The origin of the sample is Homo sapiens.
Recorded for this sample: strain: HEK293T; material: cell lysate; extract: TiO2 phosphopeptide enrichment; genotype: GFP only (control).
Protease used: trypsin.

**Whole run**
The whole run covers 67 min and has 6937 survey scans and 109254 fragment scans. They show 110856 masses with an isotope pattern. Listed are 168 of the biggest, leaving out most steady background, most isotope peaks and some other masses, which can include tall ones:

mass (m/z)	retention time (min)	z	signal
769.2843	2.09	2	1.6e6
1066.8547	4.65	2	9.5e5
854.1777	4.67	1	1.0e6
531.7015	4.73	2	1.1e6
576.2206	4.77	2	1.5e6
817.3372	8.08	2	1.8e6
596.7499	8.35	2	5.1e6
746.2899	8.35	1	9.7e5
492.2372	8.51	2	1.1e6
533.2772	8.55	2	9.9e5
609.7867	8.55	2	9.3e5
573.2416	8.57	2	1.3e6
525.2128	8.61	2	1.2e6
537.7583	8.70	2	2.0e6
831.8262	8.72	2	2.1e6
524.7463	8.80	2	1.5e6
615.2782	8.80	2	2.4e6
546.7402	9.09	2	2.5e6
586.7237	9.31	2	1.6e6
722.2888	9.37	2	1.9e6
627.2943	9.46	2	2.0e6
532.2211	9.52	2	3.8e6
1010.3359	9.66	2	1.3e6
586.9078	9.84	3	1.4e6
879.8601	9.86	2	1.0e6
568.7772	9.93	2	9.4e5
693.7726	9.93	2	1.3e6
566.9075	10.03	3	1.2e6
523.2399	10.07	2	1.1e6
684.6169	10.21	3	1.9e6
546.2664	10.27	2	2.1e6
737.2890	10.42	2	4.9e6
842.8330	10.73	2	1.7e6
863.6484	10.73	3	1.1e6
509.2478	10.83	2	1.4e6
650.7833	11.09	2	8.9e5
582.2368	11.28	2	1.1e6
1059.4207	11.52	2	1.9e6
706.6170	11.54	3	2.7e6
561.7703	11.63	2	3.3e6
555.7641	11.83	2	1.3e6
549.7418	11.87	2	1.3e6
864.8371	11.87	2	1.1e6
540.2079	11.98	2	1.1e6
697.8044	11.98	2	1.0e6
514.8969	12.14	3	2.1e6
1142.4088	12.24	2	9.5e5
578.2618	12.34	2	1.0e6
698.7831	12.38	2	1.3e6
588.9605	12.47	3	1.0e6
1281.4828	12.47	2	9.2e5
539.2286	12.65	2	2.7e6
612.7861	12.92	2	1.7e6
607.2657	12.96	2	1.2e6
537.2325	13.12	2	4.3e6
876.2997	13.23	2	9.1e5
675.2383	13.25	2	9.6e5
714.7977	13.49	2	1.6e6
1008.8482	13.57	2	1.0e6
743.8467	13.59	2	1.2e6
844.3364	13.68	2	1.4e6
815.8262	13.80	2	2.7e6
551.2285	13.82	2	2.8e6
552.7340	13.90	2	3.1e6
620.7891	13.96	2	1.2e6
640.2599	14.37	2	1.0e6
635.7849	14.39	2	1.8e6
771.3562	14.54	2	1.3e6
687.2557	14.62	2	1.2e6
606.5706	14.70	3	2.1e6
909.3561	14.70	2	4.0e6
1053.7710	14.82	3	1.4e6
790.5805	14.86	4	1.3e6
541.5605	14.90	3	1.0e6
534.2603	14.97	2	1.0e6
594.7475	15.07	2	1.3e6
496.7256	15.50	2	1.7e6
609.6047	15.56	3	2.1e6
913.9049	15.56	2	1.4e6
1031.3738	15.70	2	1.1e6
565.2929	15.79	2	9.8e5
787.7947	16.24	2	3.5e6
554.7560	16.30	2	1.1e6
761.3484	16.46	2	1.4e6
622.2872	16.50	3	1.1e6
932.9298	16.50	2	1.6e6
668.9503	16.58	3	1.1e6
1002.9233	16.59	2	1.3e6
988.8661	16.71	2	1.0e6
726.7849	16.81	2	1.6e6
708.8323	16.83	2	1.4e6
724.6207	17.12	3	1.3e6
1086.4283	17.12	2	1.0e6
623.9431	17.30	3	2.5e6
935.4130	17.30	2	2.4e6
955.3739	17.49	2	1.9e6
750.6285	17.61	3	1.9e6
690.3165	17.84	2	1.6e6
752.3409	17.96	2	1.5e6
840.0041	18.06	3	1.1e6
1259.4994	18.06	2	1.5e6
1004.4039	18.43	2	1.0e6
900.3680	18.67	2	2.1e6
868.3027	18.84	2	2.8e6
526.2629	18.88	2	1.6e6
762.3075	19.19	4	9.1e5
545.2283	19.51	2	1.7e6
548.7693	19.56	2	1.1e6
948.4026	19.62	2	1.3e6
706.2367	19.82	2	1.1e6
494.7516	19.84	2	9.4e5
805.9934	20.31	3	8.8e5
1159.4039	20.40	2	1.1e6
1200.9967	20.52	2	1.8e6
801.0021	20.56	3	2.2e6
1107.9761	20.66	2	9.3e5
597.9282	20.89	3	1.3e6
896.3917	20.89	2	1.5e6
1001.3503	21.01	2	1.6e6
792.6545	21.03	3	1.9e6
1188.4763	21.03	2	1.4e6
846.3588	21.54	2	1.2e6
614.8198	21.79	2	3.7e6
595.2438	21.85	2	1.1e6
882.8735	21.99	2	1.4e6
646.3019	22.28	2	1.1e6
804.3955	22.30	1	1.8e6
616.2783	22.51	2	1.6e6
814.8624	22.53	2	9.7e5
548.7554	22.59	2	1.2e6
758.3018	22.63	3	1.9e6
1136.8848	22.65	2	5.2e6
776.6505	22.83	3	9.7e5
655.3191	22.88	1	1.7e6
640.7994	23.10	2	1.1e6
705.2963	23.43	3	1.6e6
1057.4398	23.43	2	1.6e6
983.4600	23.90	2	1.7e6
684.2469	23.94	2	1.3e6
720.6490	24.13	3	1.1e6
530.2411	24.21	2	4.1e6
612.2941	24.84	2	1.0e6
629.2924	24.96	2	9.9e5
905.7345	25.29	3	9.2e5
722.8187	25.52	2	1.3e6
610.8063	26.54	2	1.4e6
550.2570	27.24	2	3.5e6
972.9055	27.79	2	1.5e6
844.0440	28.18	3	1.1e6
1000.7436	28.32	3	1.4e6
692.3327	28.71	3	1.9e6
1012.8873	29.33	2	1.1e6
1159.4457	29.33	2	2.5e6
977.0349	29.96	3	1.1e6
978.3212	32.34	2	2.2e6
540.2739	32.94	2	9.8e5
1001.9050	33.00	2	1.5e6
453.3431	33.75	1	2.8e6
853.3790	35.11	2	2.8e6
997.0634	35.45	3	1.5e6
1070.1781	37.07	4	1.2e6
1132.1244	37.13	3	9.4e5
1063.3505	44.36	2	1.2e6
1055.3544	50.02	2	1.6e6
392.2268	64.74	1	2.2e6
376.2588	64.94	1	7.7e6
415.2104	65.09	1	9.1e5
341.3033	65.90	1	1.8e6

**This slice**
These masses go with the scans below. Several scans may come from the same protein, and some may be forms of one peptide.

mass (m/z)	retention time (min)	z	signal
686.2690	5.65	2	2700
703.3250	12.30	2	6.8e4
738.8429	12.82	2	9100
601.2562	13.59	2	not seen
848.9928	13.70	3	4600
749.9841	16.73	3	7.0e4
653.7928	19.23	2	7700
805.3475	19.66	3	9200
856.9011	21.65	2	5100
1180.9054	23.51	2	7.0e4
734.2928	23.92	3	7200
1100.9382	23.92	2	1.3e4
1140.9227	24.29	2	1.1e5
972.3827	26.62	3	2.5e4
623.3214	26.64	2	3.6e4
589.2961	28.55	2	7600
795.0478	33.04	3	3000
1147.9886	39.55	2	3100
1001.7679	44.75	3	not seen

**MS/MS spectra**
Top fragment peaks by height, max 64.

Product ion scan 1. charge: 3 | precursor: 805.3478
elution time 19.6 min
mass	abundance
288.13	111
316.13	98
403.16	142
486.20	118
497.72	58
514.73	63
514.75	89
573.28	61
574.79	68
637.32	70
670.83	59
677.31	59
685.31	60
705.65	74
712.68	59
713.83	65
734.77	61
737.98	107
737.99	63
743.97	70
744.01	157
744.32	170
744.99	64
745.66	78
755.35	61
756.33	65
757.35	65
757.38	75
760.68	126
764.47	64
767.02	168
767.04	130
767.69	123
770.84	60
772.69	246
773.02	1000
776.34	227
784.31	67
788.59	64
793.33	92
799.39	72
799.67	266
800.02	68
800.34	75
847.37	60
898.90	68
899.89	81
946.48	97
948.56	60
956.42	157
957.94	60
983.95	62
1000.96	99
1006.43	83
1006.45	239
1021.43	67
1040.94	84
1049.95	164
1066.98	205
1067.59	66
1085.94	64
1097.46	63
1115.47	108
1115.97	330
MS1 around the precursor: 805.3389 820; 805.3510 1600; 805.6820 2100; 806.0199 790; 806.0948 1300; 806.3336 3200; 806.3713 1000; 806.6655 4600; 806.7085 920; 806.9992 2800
Labelled peaks: 946.48 y8 | 898.90 y16²⁺ | 1006.43 y18²⁺ +TN | 1049.95 y19²⁺ +S | 1115.47 y20²⁺ +M | 776.34 y21³⁺ +P | 316.13 b3 +SPM | 403.16 b4 +S | 514.73 b10²⁺ | 734.77 b14²⁺ | 784.31 b15²⁺ +V | 1000.96 y19-H3PO4²⁺ | 1040.94 y19-H2O²⁺ | 486.20 b5-H2O | 1021.43 b20-H3PO4²⁺ | 288.13 a3 | 772.69 precursor-H3PO4³⁺ | 799.67 precursor-NH3³⁺
Putative peptide: SPMSTNSSVHTGS[Phospho]DVEQDAEKK
Assignment confidence: 50%
Also possible: SPMSTNSSVHT[Phospho]GSDVEQDAEKK - 20%; SPMSTNSS[Phospho]VHTGSDVEQDAEKK - 10%; SPMSTNS[Phospho]SVHTGSDVEQDAEKK - 10%
Positional isomers that this scan does not fully resolve.

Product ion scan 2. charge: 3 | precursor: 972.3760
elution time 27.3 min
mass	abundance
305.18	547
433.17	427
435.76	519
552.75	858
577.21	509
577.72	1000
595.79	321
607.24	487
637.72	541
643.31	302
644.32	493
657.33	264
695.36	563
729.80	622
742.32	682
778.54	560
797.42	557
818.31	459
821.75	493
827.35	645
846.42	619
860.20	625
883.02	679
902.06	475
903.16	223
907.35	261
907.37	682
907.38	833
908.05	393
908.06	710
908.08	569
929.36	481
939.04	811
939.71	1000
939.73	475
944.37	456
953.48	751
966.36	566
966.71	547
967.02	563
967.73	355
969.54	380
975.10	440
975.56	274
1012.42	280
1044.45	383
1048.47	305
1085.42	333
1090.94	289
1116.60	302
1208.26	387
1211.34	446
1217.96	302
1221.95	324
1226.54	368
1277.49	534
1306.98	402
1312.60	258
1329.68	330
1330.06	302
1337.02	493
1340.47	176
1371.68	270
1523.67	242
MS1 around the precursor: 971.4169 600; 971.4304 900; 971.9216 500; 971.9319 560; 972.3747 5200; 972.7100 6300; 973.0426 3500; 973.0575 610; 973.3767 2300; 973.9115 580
Labelled peaks: no ion series assigned
Putative peptide: unknown

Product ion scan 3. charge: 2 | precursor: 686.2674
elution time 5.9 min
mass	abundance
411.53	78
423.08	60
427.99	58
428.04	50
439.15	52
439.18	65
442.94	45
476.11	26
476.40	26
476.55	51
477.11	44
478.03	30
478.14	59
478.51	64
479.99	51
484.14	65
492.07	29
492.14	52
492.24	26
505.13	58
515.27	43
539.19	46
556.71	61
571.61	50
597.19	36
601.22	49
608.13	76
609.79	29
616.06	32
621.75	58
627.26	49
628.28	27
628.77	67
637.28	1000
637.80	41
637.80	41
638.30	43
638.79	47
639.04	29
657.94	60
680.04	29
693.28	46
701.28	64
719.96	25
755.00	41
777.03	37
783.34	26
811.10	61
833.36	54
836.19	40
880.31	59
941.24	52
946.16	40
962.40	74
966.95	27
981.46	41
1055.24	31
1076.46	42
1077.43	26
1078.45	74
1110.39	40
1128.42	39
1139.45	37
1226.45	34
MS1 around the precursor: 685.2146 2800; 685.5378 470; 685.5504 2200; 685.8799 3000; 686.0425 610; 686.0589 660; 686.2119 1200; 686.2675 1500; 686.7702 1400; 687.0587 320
Labelled peaks: 492.24 y4 | 833.36 y7 +PED | 962.40 y8 +E | 539.19 b4 | 880.31 b7 +PED | 1110.39 b9 +TE | 637.28 precursor-H3PO4²⁺
Putative peptide: S[Phospho]KNEPEDTEDK
Assignment confidence: 90%

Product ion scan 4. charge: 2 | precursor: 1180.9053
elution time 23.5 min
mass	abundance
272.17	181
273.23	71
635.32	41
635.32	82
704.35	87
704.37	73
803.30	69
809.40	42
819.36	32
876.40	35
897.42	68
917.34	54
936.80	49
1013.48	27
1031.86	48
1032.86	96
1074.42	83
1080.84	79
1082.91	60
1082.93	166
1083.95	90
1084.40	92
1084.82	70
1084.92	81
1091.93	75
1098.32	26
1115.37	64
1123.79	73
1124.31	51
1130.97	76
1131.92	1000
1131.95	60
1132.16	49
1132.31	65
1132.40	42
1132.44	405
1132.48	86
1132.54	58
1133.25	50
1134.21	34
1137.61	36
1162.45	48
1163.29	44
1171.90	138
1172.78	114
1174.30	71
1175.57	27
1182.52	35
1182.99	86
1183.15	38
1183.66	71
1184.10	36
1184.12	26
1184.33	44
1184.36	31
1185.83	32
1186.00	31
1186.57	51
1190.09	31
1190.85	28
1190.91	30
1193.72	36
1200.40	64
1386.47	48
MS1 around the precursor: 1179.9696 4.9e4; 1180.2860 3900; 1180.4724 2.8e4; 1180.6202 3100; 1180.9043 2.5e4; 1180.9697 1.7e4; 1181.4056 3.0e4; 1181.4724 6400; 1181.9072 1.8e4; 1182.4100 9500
Labelled peaks: 272.17 y2 +PR | 635.32 y5 +FSE | 917.34 y7 +DS[Phospho] | 1080.84 y17²⁺ | 1162.45 b10 | 819.36 y7-H3PO4 | 1031.86 y17-H3PO4²⁺ | 1115.37 y18-H2O²⁺ | 1131.92 precursor-H3PO4²⁺ | 1171.90 precursor-H2O²⁺
Putative peptide: LSSSDRYS[Phospho]DAS[Phospho]DDS[Phospho]FSEPR
Assignment confidence: 15%
Also possible: LSSS[Phospho]DRYSDAS[Phospho]DDS[Phospho]FSEPR - 10%; LSS[Phospho]SDRYSDAS[Phospho]DDS[Phospho]FSEPR - 5%; LSSSDRY[Phospho]SDAS[Phospho]DDS[Phospho]FSEPR - 5%
Positional isomers that this scan does not fully resolve.

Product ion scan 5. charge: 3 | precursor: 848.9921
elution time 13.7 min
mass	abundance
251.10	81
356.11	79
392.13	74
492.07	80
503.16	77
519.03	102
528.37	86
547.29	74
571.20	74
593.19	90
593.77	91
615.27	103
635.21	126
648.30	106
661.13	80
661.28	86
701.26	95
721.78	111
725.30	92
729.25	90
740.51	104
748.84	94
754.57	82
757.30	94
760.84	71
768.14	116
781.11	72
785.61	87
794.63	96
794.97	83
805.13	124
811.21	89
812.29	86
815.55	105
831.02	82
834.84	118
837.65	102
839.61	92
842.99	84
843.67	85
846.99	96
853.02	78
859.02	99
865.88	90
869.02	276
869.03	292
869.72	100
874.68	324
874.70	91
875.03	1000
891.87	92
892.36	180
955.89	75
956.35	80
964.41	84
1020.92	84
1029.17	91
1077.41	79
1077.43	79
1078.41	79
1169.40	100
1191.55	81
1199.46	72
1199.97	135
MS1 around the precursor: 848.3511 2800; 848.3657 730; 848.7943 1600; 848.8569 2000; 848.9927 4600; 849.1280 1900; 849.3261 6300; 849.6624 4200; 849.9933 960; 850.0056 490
Labelled peaks: 392.13 y3 +DEE | 635.21 y5 +NE | 593.77 b11²⁺ | 955.89 b17²⁺ | 1077.43 b19²⁺ +NE | 1199.46 b21²⁺ +DE | 503.16 y4-H2O | 842.99 precursor-H2O³⁺ | 1199.97 b21²⁺ isotope
Putative peptide: ADRLEGDRSEGS[Phospho]GQENENEDEE
Assignment confidence: 55%

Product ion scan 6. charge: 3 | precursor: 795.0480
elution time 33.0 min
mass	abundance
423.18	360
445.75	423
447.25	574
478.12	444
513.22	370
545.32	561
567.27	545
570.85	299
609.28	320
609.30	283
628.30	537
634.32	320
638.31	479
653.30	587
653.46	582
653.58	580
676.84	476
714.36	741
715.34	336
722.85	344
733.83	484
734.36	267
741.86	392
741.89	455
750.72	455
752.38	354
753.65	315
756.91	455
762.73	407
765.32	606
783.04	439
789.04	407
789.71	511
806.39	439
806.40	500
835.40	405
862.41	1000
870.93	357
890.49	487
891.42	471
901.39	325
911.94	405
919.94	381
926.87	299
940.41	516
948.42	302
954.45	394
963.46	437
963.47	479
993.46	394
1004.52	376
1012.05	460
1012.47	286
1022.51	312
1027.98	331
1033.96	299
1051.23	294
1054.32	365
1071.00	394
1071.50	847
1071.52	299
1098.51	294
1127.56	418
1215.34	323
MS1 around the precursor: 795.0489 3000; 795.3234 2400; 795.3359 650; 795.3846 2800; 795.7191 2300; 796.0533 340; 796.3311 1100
Labelled peaks: 567.27 y4 | 890.49 y7 +PLI | 445.75 y7²⁺ | 634.32 y10²⁺ +T[Phospho]PV | 741.86 y12²⁺ +QS | 1071.00 y18²⁺ | 1127.56 y19²⁺ +L | 756.91 y13-H3PO4²⁺ | 954.45 y16-NH3²⁺ | 1012.47 b9-NH3 | 1098.51 b10-H2O | 789.04 precursor-H2O³⁺ | 1071.50 y18²⁺ isotope
Putative peptide: ELSESVQQQST[Phospho]PVPLIS[Phospho]PKR
Assignment confidence: 85%
Also possible: ELSESVQQQS[Phospho]TPVPLIS[Phospho]PKR - 5%
Positional isomers that this scan does not fully resolve.

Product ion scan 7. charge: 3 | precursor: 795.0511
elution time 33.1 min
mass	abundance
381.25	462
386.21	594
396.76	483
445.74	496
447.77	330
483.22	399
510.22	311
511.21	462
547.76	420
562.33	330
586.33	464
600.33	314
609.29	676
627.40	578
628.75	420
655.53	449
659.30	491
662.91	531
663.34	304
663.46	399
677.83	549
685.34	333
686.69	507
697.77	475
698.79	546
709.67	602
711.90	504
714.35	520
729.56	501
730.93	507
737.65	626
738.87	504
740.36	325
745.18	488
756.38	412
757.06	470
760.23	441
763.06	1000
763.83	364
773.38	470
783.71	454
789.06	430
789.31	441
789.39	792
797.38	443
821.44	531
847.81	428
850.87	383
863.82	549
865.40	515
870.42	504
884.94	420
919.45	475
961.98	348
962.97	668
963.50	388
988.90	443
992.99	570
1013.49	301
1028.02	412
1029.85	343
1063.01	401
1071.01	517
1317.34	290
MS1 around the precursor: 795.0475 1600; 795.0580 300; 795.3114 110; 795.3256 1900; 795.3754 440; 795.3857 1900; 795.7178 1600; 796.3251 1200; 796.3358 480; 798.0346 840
Labelled peaks: 445.74 y7²⁺ | 677.83 y11²⁺ | 919.45 y15²⁺ | 962.97 y16²⁺ +S | 1071.01 y18²⁺ +SE | 773.38 b7 | 396.76 y7-H3PO4²⁺ | 797.38 y13-NH3²⁺ | 789.06 precursor-H2O³⁺ | 789.39 precursor-H2O³⁺ isotope
Putative peptide: ELSESVQQQST[Phospho]PVPLIS[Phospho]PKR
Assignment confidence: 45%
Also possible: ELSESVQQQS[Phospho]TPVPLIS[Phospho]PKR - 40%
Positional isomers that this scan does not fully resolve.

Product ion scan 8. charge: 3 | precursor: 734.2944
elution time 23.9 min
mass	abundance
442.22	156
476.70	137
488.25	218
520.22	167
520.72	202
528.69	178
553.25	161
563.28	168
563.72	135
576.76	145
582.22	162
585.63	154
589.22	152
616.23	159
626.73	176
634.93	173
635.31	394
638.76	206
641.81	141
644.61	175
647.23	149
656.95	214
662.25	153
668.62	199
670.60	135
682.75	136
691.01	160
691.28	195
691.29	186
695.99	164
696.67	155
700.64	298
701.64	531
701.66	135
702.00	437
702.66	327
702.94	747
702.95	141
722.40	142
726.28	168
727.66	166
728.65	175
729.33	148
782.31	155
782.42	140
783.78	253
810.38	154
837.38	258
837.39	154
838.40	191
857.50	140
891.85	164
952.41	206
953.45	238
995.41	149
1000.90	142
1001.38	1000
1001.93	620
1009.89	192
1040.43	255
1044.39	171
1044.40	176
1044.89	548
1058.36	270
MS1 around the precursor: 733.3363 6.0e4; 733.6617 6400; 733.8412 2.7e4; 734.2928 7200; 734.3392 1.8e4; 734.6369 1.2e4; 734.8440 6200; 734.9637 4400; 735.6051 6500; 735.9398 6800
Labelled peaks: 488.25 y4 | 635.31 y5 +F | 837.38 y7 +DS | 952.41 y8 +D | 476.70 y8²⁺ | 520.22 y9²⁺ +S | 1000.90 y17²⁺ | 1044.39 y18²⁺ +S | 726.28 b6 | 682.75 b12²⁺ | 783.78 b14²⁺ +DS | 995.41 y18-H3PO4²⁺ | 616.23 b11-H2O²⁺ | 691.28 b13-H3PO4²⁺ | 701.64 precursor-H3PO4³⁺ | 520.72 y9²⁺ isotope
Putative peptide: LSSS[Phospho]DRYSDASDDSFSEPR
Assignment confidence: 25%
Also possible: LSS[Phospho]SDRYSDASDDSFSEPR - 20%; LSSSDRYS[Phospho]DASDDSFSEPR - 20%; LS[Phospho]SSDRYSDASDDSFSEPR - 20%
Positional isomers that this scan does not fully resolve.

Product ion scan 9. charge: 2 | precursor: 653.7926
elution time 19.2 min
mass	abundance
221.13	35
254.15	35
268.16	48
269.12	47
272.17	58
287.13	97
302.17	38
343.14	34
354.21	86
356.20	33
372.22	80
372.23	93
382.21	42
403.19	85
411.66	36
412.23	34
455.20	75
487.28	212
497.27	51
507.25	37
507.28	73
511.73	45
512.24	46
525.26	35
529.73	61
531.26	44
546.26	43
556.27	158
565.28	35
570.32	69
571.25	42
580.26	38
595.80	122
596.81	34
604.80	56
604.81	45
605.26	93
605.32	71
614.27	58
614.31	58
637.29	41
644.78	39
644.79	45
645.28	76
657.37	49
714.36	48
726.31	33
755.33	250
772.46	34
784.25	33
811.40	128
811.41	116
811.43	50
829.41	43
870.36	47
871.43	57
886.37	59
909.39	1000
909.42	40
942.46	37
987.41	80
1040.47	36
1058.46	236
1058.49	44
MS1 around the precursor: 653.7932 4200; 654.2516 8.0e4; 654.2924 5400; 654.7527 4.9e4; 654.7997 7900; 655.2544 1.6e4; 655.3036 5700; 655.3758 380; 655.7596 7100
Labelled peaks: 487.28 y4 | 755.33 y6 +ST[Phospho] | 886.37 y7 +M | 987.41 y8 +T | 1058.46 y9 +A | 529.73 y9²⁺ | 580.26 y10²⁺ +T | 372.22 y3-H2O | 570.32 y5-H3PO4 | 531.26 y10-H3PO4²⁺ | 571.25 y10-H2O²⁺ | 403.19 b4-H2O | 221.13 a2 | 604.81 precursor-H3PO4²⁺ | 644.78 precursor-H2O²⁺ | 645.28 precursor-NH3²⁺
Putative peptide: FTATMST[Phospho]PDKK
Assignment confidence: 90%
Also possible: FTATMS[Phospho]TPDKK - 5%
Positional isomers that this scan does not fully resolve.

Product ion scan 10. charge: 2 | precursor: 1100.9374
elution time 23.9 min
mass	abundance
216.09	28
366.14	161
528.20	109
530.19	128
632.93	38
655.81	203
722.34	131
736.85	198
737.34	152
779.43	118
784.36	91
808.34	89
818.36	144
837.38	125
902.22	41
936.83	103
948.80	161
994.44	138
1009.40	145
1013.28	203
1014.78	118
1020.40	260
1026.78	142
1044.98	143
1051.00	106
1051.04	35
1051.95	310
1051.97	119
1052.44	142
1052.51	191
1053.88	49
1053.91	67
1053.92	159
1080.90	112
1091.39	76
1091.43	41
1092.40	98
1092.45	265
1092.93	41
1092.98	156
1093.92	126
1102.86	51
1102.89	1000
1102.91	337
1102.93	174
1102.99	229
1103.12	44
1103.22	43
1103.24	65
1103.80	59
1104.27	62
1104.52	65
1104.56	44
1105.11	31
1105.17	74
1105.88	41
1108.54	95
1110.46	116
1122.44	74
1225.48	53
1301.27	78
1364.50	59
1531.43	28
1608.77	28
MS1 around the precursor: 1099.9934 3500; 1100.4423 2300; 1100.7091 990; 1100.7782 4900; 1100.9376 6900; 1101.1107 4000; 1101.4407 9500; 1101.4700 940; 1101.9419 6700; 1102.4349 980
Labelled peaks: 722.34 y6 | 837.38 y7 +D | 1110.46 y10 +ASD | 1225.48 y11 +D | 1091.39 b9 | 1364.50 b12 +ASD | 1092.45 y10-H2O | 808.34 b15-H3PO4²⁺ | 1051.95 precursor-H3PO4²⁺ | 1092.40 b9 isotope
Putative peptide: LSSSDRYS[Phospho]DASDDSFSEPR
Assignment confidence: 35%
Also possible: LSSS[Phospho]DRYSDASDDSFSEPR - 20%; LSS[Phospho]SDRYSDASDDSFSEPR - 15%; LS[Phospho]SSDRYSDASDDSFSEPR - 10%
Positional isomers that this scan does not fully resolve.

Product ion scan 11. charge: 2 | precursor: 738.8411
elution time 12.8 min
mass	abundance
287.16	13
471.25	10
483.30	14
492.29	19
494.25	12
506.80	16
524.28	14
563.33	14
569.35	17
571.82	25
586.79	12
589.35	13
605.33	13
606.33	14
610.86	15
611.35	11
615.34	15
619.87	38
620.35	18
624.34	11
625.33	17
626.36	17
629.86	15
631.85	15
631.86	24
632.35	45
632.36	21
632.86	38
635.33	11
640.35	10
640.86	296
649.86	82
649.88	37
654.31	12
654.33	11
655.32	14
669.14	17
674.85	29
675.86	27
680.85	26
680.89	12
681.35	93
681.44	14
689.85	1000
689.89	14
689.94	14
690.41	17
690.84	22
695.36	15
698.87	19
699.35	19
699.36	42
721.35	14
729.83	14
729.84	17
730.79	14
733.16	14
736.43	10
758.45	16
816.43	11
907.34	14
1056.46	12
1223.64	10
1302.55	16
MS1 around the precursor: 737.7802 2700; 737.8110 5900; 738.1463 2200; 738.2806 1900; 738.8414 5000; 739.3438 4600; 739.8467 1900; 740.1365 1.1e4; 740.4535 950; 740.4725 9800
Labelled peaks: 907.34 y6 | 483.30 b4 | 1302.55 b10 | 689.85 precursor-H3PO4²⁺ | 729.84 precursor-H2O²⁺
Putative peptide: VVQRSS[Phospho]LS[Phospho]RER
Assignment confidence: 55%
Also possible: VVQRS[Phospho]SLS[Phospho]RER - 20%; VVQRS[Phospho]S[Phospho]LSRER - 15%
Positional isomers that this scan does not fully resolve.

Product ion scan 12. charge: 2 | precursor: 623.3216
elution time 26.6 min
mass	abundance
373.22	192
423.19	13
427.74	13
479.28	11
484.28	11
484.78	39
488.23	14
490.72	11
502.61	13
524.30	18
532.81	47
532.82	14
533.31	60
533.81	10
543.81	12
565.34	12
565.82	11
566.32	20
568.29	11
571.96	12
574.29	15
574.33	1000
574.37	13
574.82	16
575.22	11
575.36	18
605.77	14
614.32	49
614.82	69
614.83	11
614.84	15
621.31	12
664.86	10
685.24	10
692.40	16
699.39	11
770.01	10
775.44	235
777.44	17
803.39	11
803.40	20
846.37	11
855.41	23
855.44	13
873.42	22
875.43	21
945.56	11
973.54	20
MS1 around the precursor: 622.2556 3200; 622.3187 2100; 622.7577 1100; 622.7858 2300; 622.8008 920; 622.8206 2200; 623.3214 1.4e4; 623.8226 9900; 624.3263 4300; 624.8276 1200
Labelled peaks: 373.22 y3 +PTR | 427.74 y7²⁺ | 532.81 y9²⁺ +PL | 873.42 b7 | 524.30 y9-NH3²⁺ | 775.44 b7-H3PO4 | 855.41 b7-H2O | 973.54 b9-H3PO4 | 574.33 precursor-H3PO4²⁺ | 614.32 precursor-H2O²⁺ | 692.40 internal-PLRPLD | 533.31 y9²⁺ isotope | 614.82 precursor-H2O²⁺ isotope
Putative peptide: T[Phospho]PLRPLDPTR
Assignment confidence: 99%

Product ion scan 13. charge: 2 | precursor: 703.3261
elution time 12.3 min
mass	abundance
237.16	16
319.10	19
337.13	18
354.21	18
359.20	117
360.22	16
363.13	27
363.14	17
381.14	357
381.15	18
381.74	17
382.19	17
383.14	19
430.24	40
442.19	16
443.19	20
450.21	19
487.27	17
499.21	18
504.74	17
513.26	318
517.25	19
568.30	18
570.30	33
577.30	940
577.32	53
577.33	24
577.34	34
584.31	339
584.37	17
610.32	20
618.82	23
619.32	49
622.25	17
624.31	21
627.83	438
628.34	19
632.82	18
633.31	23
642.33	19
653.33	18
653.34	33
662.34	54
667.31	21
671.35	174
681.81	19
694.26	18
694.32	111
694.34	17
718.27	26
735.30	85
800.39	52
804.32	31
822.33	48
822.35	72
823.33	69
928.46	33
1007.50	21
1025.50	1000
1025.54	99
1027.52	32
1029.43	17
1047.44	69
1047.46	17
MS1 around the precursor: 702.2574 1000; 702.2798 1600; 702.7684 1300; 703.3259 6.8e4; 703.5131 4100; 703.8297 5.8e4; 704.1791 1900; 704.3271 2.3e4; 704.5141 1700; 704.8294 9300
Labelled peaks: 584.31 y5 | 822.35 b7 | 1047.46 b9 +PQ | 1029.43 b9-H2O | 694.32 precursor-H2O²⁺
Putative peptide: LGPPDVY[Phospho]PQDPK
Assignment confidence: 60%

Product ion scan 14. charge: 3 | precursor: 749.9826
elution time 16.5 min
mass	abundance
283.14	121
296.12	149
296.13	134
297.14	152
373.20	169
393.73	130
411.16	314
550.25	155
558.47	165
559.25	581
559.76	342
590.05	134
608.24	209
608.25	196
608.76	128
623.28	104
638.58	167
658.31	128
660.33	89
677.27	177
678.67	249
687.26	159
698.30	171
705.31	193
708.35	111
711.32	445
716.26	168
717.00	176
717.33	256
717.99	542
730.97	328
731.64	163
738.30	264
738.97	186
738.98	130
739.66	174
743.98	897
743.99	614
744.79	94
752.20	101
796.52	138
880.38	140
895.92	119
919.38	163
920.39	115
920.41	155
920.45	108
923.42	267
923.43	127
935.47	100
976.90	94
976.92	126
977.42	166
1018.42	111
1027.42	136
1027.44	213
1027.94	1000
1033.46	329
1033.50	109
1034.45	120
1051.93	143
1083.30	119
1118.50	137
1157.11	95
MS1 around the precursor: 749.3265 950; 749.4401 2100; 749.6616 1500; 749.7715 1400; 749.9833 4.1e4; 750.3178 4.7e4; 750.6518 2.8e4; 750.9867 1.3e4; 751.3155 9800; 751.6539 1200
Labelled peaks: 373.20 y3 +PEK | 1033.46 y9 | 919.38 y16²⁺ | 976.90 y17²⁺ +D | 1027.42 y18²⁺ +T | 730.97 y19³⁺ +H | 296.13 b3 +GHT | 411.16 b4 +D | 608.25 b11²⁺ | 705.31 b13²⁺ +PP | 935.47 y9-H3PO4 | 1018.42 y18-H2O²⁺ | 559.25 b11-H3PO4²⁺ | 717.33 precursor-H3PO4³⁺ | 743.98 precursor-H2O³⁺
Putative peptide: GHTDTEGRPPS[Phospho]PPPTST[Phospho]PEK
Assignment confidence: 45%
Also possible: GHTDTEGRPPS[Phospho]PPPTS[Phospho]TPEK - 25%; GHTDTEGRPPS[Phospho]PPPT[Phospho]STPEK - 15%
Positional isomers that this scan does not fully resolve.

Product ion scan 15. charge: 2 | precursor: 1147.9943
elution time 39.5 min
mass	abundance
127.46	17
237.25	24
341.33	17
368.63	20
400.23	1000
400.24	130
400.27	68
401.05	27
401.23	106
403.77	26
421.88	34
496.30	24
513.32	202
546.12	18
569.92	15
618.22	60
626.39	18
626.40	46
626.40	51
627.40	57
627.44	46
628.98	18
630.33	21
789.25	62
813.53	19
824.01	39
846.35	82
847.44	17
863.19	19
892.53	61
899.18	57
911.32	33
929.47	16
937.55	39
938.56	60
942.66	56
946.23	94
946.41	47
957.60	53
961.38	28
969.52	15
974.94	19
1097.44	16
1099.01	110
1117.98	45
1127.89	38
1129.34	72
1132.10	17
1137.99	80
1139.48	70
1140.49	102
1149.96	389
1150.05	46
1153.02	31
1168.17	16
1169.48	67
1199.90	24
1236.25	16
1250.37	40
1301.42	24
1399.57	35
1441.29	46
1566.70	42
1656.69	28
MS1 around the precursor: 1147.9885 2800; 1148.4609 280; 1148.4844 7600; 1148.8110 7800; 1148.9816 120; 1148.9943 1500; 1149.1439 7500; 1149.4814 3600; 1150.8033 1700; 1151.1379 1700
Labelled peaks: 400.23 y4 | 513.32 y5 +I | 626.40 y6 +L | 937.55 y9 +DPV | 846.35 b8 | 961.38 b9 +D | 1099.01 precursor-H3PO4²⁺ | 1139.48 precursor-NH3²⁺
Putative peptide: DSALQDTDDS[Phospho]DDDPVLIPGAR
Assignment confidence: 90%

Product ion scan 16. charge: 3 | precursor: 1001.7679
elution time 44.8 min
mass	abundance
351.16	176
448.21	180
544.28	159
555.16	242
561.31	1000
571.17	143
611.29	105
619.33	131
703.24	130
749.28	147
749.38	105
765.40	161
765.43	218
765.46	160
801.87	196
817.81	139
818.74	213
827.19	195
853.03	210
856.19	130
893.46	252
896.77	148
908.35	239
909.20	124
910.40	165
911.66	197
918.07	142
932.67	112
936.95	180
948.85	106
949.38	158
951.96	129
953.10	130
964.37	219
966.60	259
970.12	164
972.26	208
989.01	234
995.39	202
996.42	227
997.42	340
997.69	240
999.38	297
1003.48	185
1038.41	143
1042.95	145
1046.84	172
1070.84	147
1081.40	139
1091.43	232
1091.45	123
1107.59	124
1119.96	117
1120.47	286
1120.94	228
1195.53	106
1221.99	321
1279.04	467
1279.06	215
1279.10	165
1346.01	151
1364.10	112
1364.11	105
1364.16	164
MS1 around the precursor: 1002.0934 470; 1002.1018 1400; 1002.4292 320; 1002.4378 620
Labelled peaks: 995.39 y8 | 948.85 y16²⁺ | 999.38 y17²⁺ +T | 1091.43 y19²⁺ +AL | 1119.96 y20²⁺ +G | 1221.99 y22²⁺ +GF | 448.21 b4 | 561.31 b5 +L | 765.40 b7 +GF | 893.46 b9 +GA | 1107.59 b11 +LT | 1279.10 y24-H3PO4²⁺ | 544.28 b5-NH3
Putative peptide: YNAVLGFGALTPTS[Phospho]PQSSHPDS[Phospho]PENEK
Assignment confidence: 30%
Also possible: YNAVLGFGALTPTSPQSS[Phospho]HPDS[Phospho]PENEK - 25%; YNAVLGFGALTPTSPQS[Phospho]SHPDS[Phospho]PENEK - 20%
Positional isomers that this scan does not fully resolve.

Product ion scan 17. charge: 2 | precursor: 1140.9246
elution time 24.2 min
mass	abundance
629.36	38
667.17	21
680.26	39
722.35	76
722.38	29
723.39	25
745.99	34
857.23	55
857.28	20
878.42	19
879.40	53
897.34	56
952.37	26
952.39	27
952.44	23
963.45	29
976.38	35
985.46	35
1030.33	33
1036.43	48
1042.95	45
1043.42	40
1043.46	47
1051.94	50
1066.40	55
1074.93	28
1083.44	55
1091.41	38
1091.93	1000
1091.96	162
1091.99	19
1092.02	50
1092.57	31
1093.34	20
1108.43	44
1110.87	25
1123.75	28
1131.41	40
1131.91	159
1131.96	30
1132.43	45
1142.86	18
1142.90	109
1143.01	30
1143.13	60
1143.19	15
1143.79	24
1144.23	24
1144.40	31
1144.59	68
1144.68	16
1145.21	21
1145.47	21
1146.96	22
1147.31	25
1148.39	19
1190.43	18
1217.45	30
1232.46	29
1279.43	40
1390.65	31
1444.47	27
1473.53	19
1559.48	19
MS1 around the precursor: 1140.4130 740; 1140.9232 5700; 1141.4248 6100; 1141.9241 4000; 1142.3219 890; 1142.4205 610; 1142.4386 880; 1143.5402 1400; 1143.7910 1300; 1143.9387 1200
Labelled peaks: 722.35 y6 | 952.39 y8 +DD | 1190.43 y10 +AS[Phospho] | 976.38 b8 | 1091.41 b9 +D | 1444.47 b12 +AS[Phospho]D | 1559.48 b13 +D | 1091.93 precursor-H3PO4²⁺ | 1131.91 precursor-H2O²⁺
Putative peptide: LSSS[Phospho]DRYSDAS[Phospho]DDSFSEPR
Assignment confidence: 25%
Also possible: LS[Phospho]SSDRYSDAS[Phospho]DDSFSEPR - 20%; LSSSDRY[Phospho]SDAS[Phospho]DDSFSEPR - 15%; LSS[Phospho]SDRYSDAS[Phospho]DDSFSEPR - 15%
Positional isomers that this scan does not fully resolve.

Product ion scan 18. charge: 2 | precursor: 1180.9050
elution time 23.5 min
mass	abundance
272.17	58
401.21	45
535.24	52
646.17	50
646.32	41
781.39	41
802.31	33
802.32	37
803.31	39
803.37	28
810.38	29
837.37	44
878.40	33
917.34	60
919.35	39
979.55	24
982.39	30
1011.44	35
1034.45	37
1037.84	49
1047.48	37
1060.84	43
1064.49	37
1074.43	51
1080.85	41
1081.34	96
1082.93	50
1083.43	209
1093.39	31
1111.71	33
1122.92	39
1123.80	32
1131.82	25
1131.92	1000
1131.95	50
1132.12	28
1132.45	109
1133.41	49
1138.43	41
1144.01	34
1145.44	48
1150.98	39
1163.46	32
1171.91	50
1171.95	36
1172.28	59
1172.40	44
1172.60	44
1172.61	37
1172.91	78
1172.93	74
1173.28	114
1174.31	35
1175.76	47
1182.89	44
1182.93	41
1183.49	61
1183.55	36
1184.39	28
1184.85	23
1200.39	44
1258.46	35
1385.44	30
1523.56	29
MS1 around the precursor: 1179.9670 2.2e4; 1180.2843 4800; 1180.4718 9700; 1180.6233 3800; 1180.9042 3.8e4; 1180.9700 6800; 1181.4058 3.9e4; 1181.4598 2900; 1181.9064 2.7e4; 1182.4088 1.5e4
Labelled peaks: 272.17 y2 +PR | 401.21 y3 +E | 802.31 y6 +SFS[Phospho] | 917.34 y7 +D | 1385.44 y11 | 1080.85 y17²⁺ | 646.32 b6 | 878.40 b8-H3PO4 | 1145.44 b10-NH3 | 1131.92 precursor-H3PO4²⁺ | 1171.91 precursor-H2O²⁺ | 1172.40 precursor-NH3²⁺ | 1172.91 precursor-NH3²⁺ isotope
Putative peptide: LSSSDRYS[Phospho]DAS[Phospho]DDSFS[Phospho]EPR
Assignment confidence: 30%
Also possible: LSSSDRYS[Phospho]DAS[Phospho]DDS[Phospho]FSEPR - 15%
Positional isomers that this scan does not fully resolve.

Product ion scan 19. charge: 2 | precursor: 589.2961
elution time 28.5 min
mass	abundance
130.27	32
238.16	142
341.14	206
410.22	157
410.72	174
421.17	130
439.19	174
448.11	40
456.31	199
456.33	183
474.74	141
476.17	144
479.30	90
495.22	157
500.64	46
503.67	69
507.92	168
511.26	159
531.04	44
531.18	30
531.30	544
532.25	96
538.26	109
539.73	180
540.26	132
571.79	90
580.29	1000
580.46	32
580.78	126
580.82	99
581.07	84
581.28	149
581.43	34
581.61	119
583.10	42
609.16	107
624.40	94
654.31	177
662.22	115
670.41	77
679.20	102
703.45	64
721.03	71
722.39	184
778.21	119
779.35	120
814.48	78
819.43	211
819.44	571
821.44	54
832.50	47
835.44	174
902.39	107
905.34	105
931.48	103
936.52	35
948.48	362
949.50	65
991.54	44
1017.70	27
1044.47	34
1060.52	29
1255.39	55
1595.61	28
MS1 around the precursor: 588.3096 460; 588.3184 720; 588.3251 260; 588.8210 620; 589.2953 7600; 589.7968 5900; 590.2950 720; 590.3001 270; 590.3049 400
Labelled peaks: 456.31 y4 | 722.39 y6 +VS[Phospho] | 819.44 y7 +P | 410.22 y7²⁺ | 948.48 y8 +E | 474.74 y8²⁺ | 624.40 y6-H3PO4 | 341.14 b3-H2O | 439.19 b4-NH3 | 538.26 b5-NH3 | 580.29 precursor-H2O²⁺ | 580.78 precursor-NH3²⁺ | 581.28 precursor-NH3²⁺ isotope
Putative peptide: QTEPVS[Phospho]PVLK
Assignment confidence: 85%

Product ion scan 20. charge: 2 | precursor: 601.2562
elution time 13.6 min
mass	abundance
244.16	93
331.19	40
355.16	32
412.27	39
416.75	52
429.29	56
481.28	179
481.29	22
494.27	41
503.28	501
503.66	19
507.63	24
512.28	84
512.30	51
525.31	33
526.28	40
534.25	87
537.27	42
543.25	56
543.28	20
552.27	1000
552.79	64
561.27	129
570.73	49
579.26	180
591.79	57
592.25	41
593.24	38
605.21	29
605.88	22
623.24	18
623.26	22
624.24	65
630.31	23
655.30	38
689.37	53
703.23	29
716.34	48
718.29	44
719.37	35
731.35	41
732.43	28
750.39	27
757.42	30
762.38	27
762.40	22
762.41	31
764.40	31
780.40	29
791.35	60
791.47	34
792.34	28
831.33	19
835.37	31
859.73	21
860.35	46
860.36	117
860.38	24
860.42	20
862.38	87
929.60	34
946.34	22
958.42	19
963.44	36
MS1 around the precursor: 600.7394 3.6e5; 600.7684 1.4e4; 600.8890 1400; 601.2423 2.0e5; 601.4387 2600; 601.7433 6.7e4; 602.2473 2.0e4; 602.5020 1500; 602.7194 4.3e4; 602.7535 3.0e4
Labelled peaks: 244.16 y2 +PK | 623.24 y5 +PDS[Phospho] | 946.34 y7 +RS[Phospho] | 412.27 b4 | 579.26 b5 +S[Phospho] | 791.35 b7 +PD | 481.28 b5-H3PO4 | 860.36 b8-H3PO4 | 552.27 precursor-H3PO4²⁺ | 592.25 precursor-H2O²⁺
Putative peptide: AALRS[Phospho]PDS[Phospho]PK
Assignment confidence: 99%

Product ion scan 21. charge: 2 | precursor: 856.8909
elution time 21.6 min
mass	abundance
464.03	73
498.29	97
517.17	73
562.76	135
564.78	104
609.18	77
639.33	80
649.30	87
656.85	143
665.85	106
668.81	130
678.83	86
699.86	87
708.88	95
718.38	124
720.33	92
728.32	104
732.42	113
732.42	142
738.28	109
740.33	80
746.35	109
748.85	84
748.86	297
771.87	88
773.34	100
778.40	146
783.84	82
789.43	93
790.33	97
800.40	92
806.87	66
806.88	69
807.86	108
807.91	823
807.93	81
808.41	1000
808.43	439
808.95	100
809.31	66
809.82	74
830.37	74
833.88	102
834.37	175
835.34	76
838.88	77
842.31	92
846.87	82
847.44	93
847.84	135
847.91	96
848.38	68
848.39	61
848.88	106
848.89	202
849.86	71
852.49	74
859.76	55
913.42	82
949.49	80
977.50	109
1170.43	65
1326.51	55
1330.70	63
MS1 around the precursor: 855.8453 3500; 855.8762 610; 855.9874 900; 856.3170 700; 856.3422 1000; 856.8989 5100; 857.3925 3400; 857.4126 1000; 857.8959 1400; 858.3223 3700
Labelled peaks: no ion series assigned
Putative peptide: unassigned

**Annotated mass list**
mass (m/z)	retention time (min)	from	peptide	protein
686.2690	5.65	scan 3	S[Phospho]KNEPEDTEDK	ZMYND8
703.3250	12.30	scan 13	LGPPDVY[Phospho]PQDPK (uncertain)	MED12 (or a close relative), if the peptide is right
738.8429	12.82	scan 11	VVQRSS[Phospho]LS[Phospho]RER (site uncertain)	EIF4G1
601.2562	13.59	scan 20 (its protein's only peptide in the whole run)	AALRS[Phospho]PDS[Phospho]PK	E2F3 (rests on one peptide)
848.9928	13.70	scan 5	ADRLEGDRSEGS[Phospho]GQENENEDEE (uncertain)	DCAF6, if the peptide is right
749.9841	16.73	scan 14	GHTDTEGRPPS[Phospho]PPPTST[Phospho]PEK (site uncertain)	HSF1
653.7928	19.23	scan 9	FTATMST[Phospho]PDKK (site uncertain)	LIN9
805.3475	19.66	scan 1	SPMSTNSSVHTGS[Phospho]DVEQDAEKK (site uncertain)	ZMYND8
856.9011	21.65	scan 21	unassigned	-
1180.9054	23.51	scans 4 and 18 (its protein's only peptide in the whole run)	LSSSDRYS[Phospho]DAS[Phospho]DDSFS[Phospho]EPR (only a guess)	CTPS2, if the peptide is right (rests on one peptide)
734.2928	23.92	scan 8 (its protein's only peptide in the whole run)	LSSS[Phospho]DRYSDASDDSFSEPR (site uncertain)	CTPS2 (rests on one peptide)
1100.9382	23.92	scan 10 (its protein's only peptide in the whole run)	LSSSDRYS[Phospho]DASDDSFSEPR (only a guess)	CTPS2, if the peptide is right (rests on one peptide)
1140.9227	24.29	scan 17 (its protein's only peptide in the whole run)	LSSS[Phospho]DRYSDAS[Phospho]DDSFSEPR (only a guess)	CTPS2, if the peptide is right (rests on one peptide)
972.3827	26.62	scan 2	unassigned	-
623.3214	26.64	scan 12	T[Phospho]PLRPLDPTR	EIF4G1
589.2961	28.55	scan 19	QTEPVS[Phospho]PVLK	ZZZ3
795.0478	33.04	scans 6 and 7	ELSESVQQQST[Phospho]PVPLIS[Phospho]PKR (site uncertain)	ZMYND8
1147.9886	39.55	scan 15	DSALQDTDDS[Phospho]DDDPVLIPGAR	DCAF6
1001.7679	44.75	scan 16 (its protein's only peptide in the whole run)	YNAVLGFGALTPTS[Phospho]PQSSHPDS[Phospho]PENEK (only a guess)	PHF21A, if the peptide is right (rests on one peptide)

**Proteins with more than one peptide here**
- Scans 1, 3, 6 and 7: 3 peptides of MYND-type zinc finger-containing chromatin reader ZMYND8 (ZMYND8, Q9ULU4). These scans cover residues 432-453, 531-550 and 610-620 of its 1186 residues.
- Scans 11 and 12: 2 peptides of Eukaryotic translation initiation factor 4 gamma 1 (EIF4G1, Q04637). These scans cover residues 647-656 and 1140-1150 of its 1599 residues.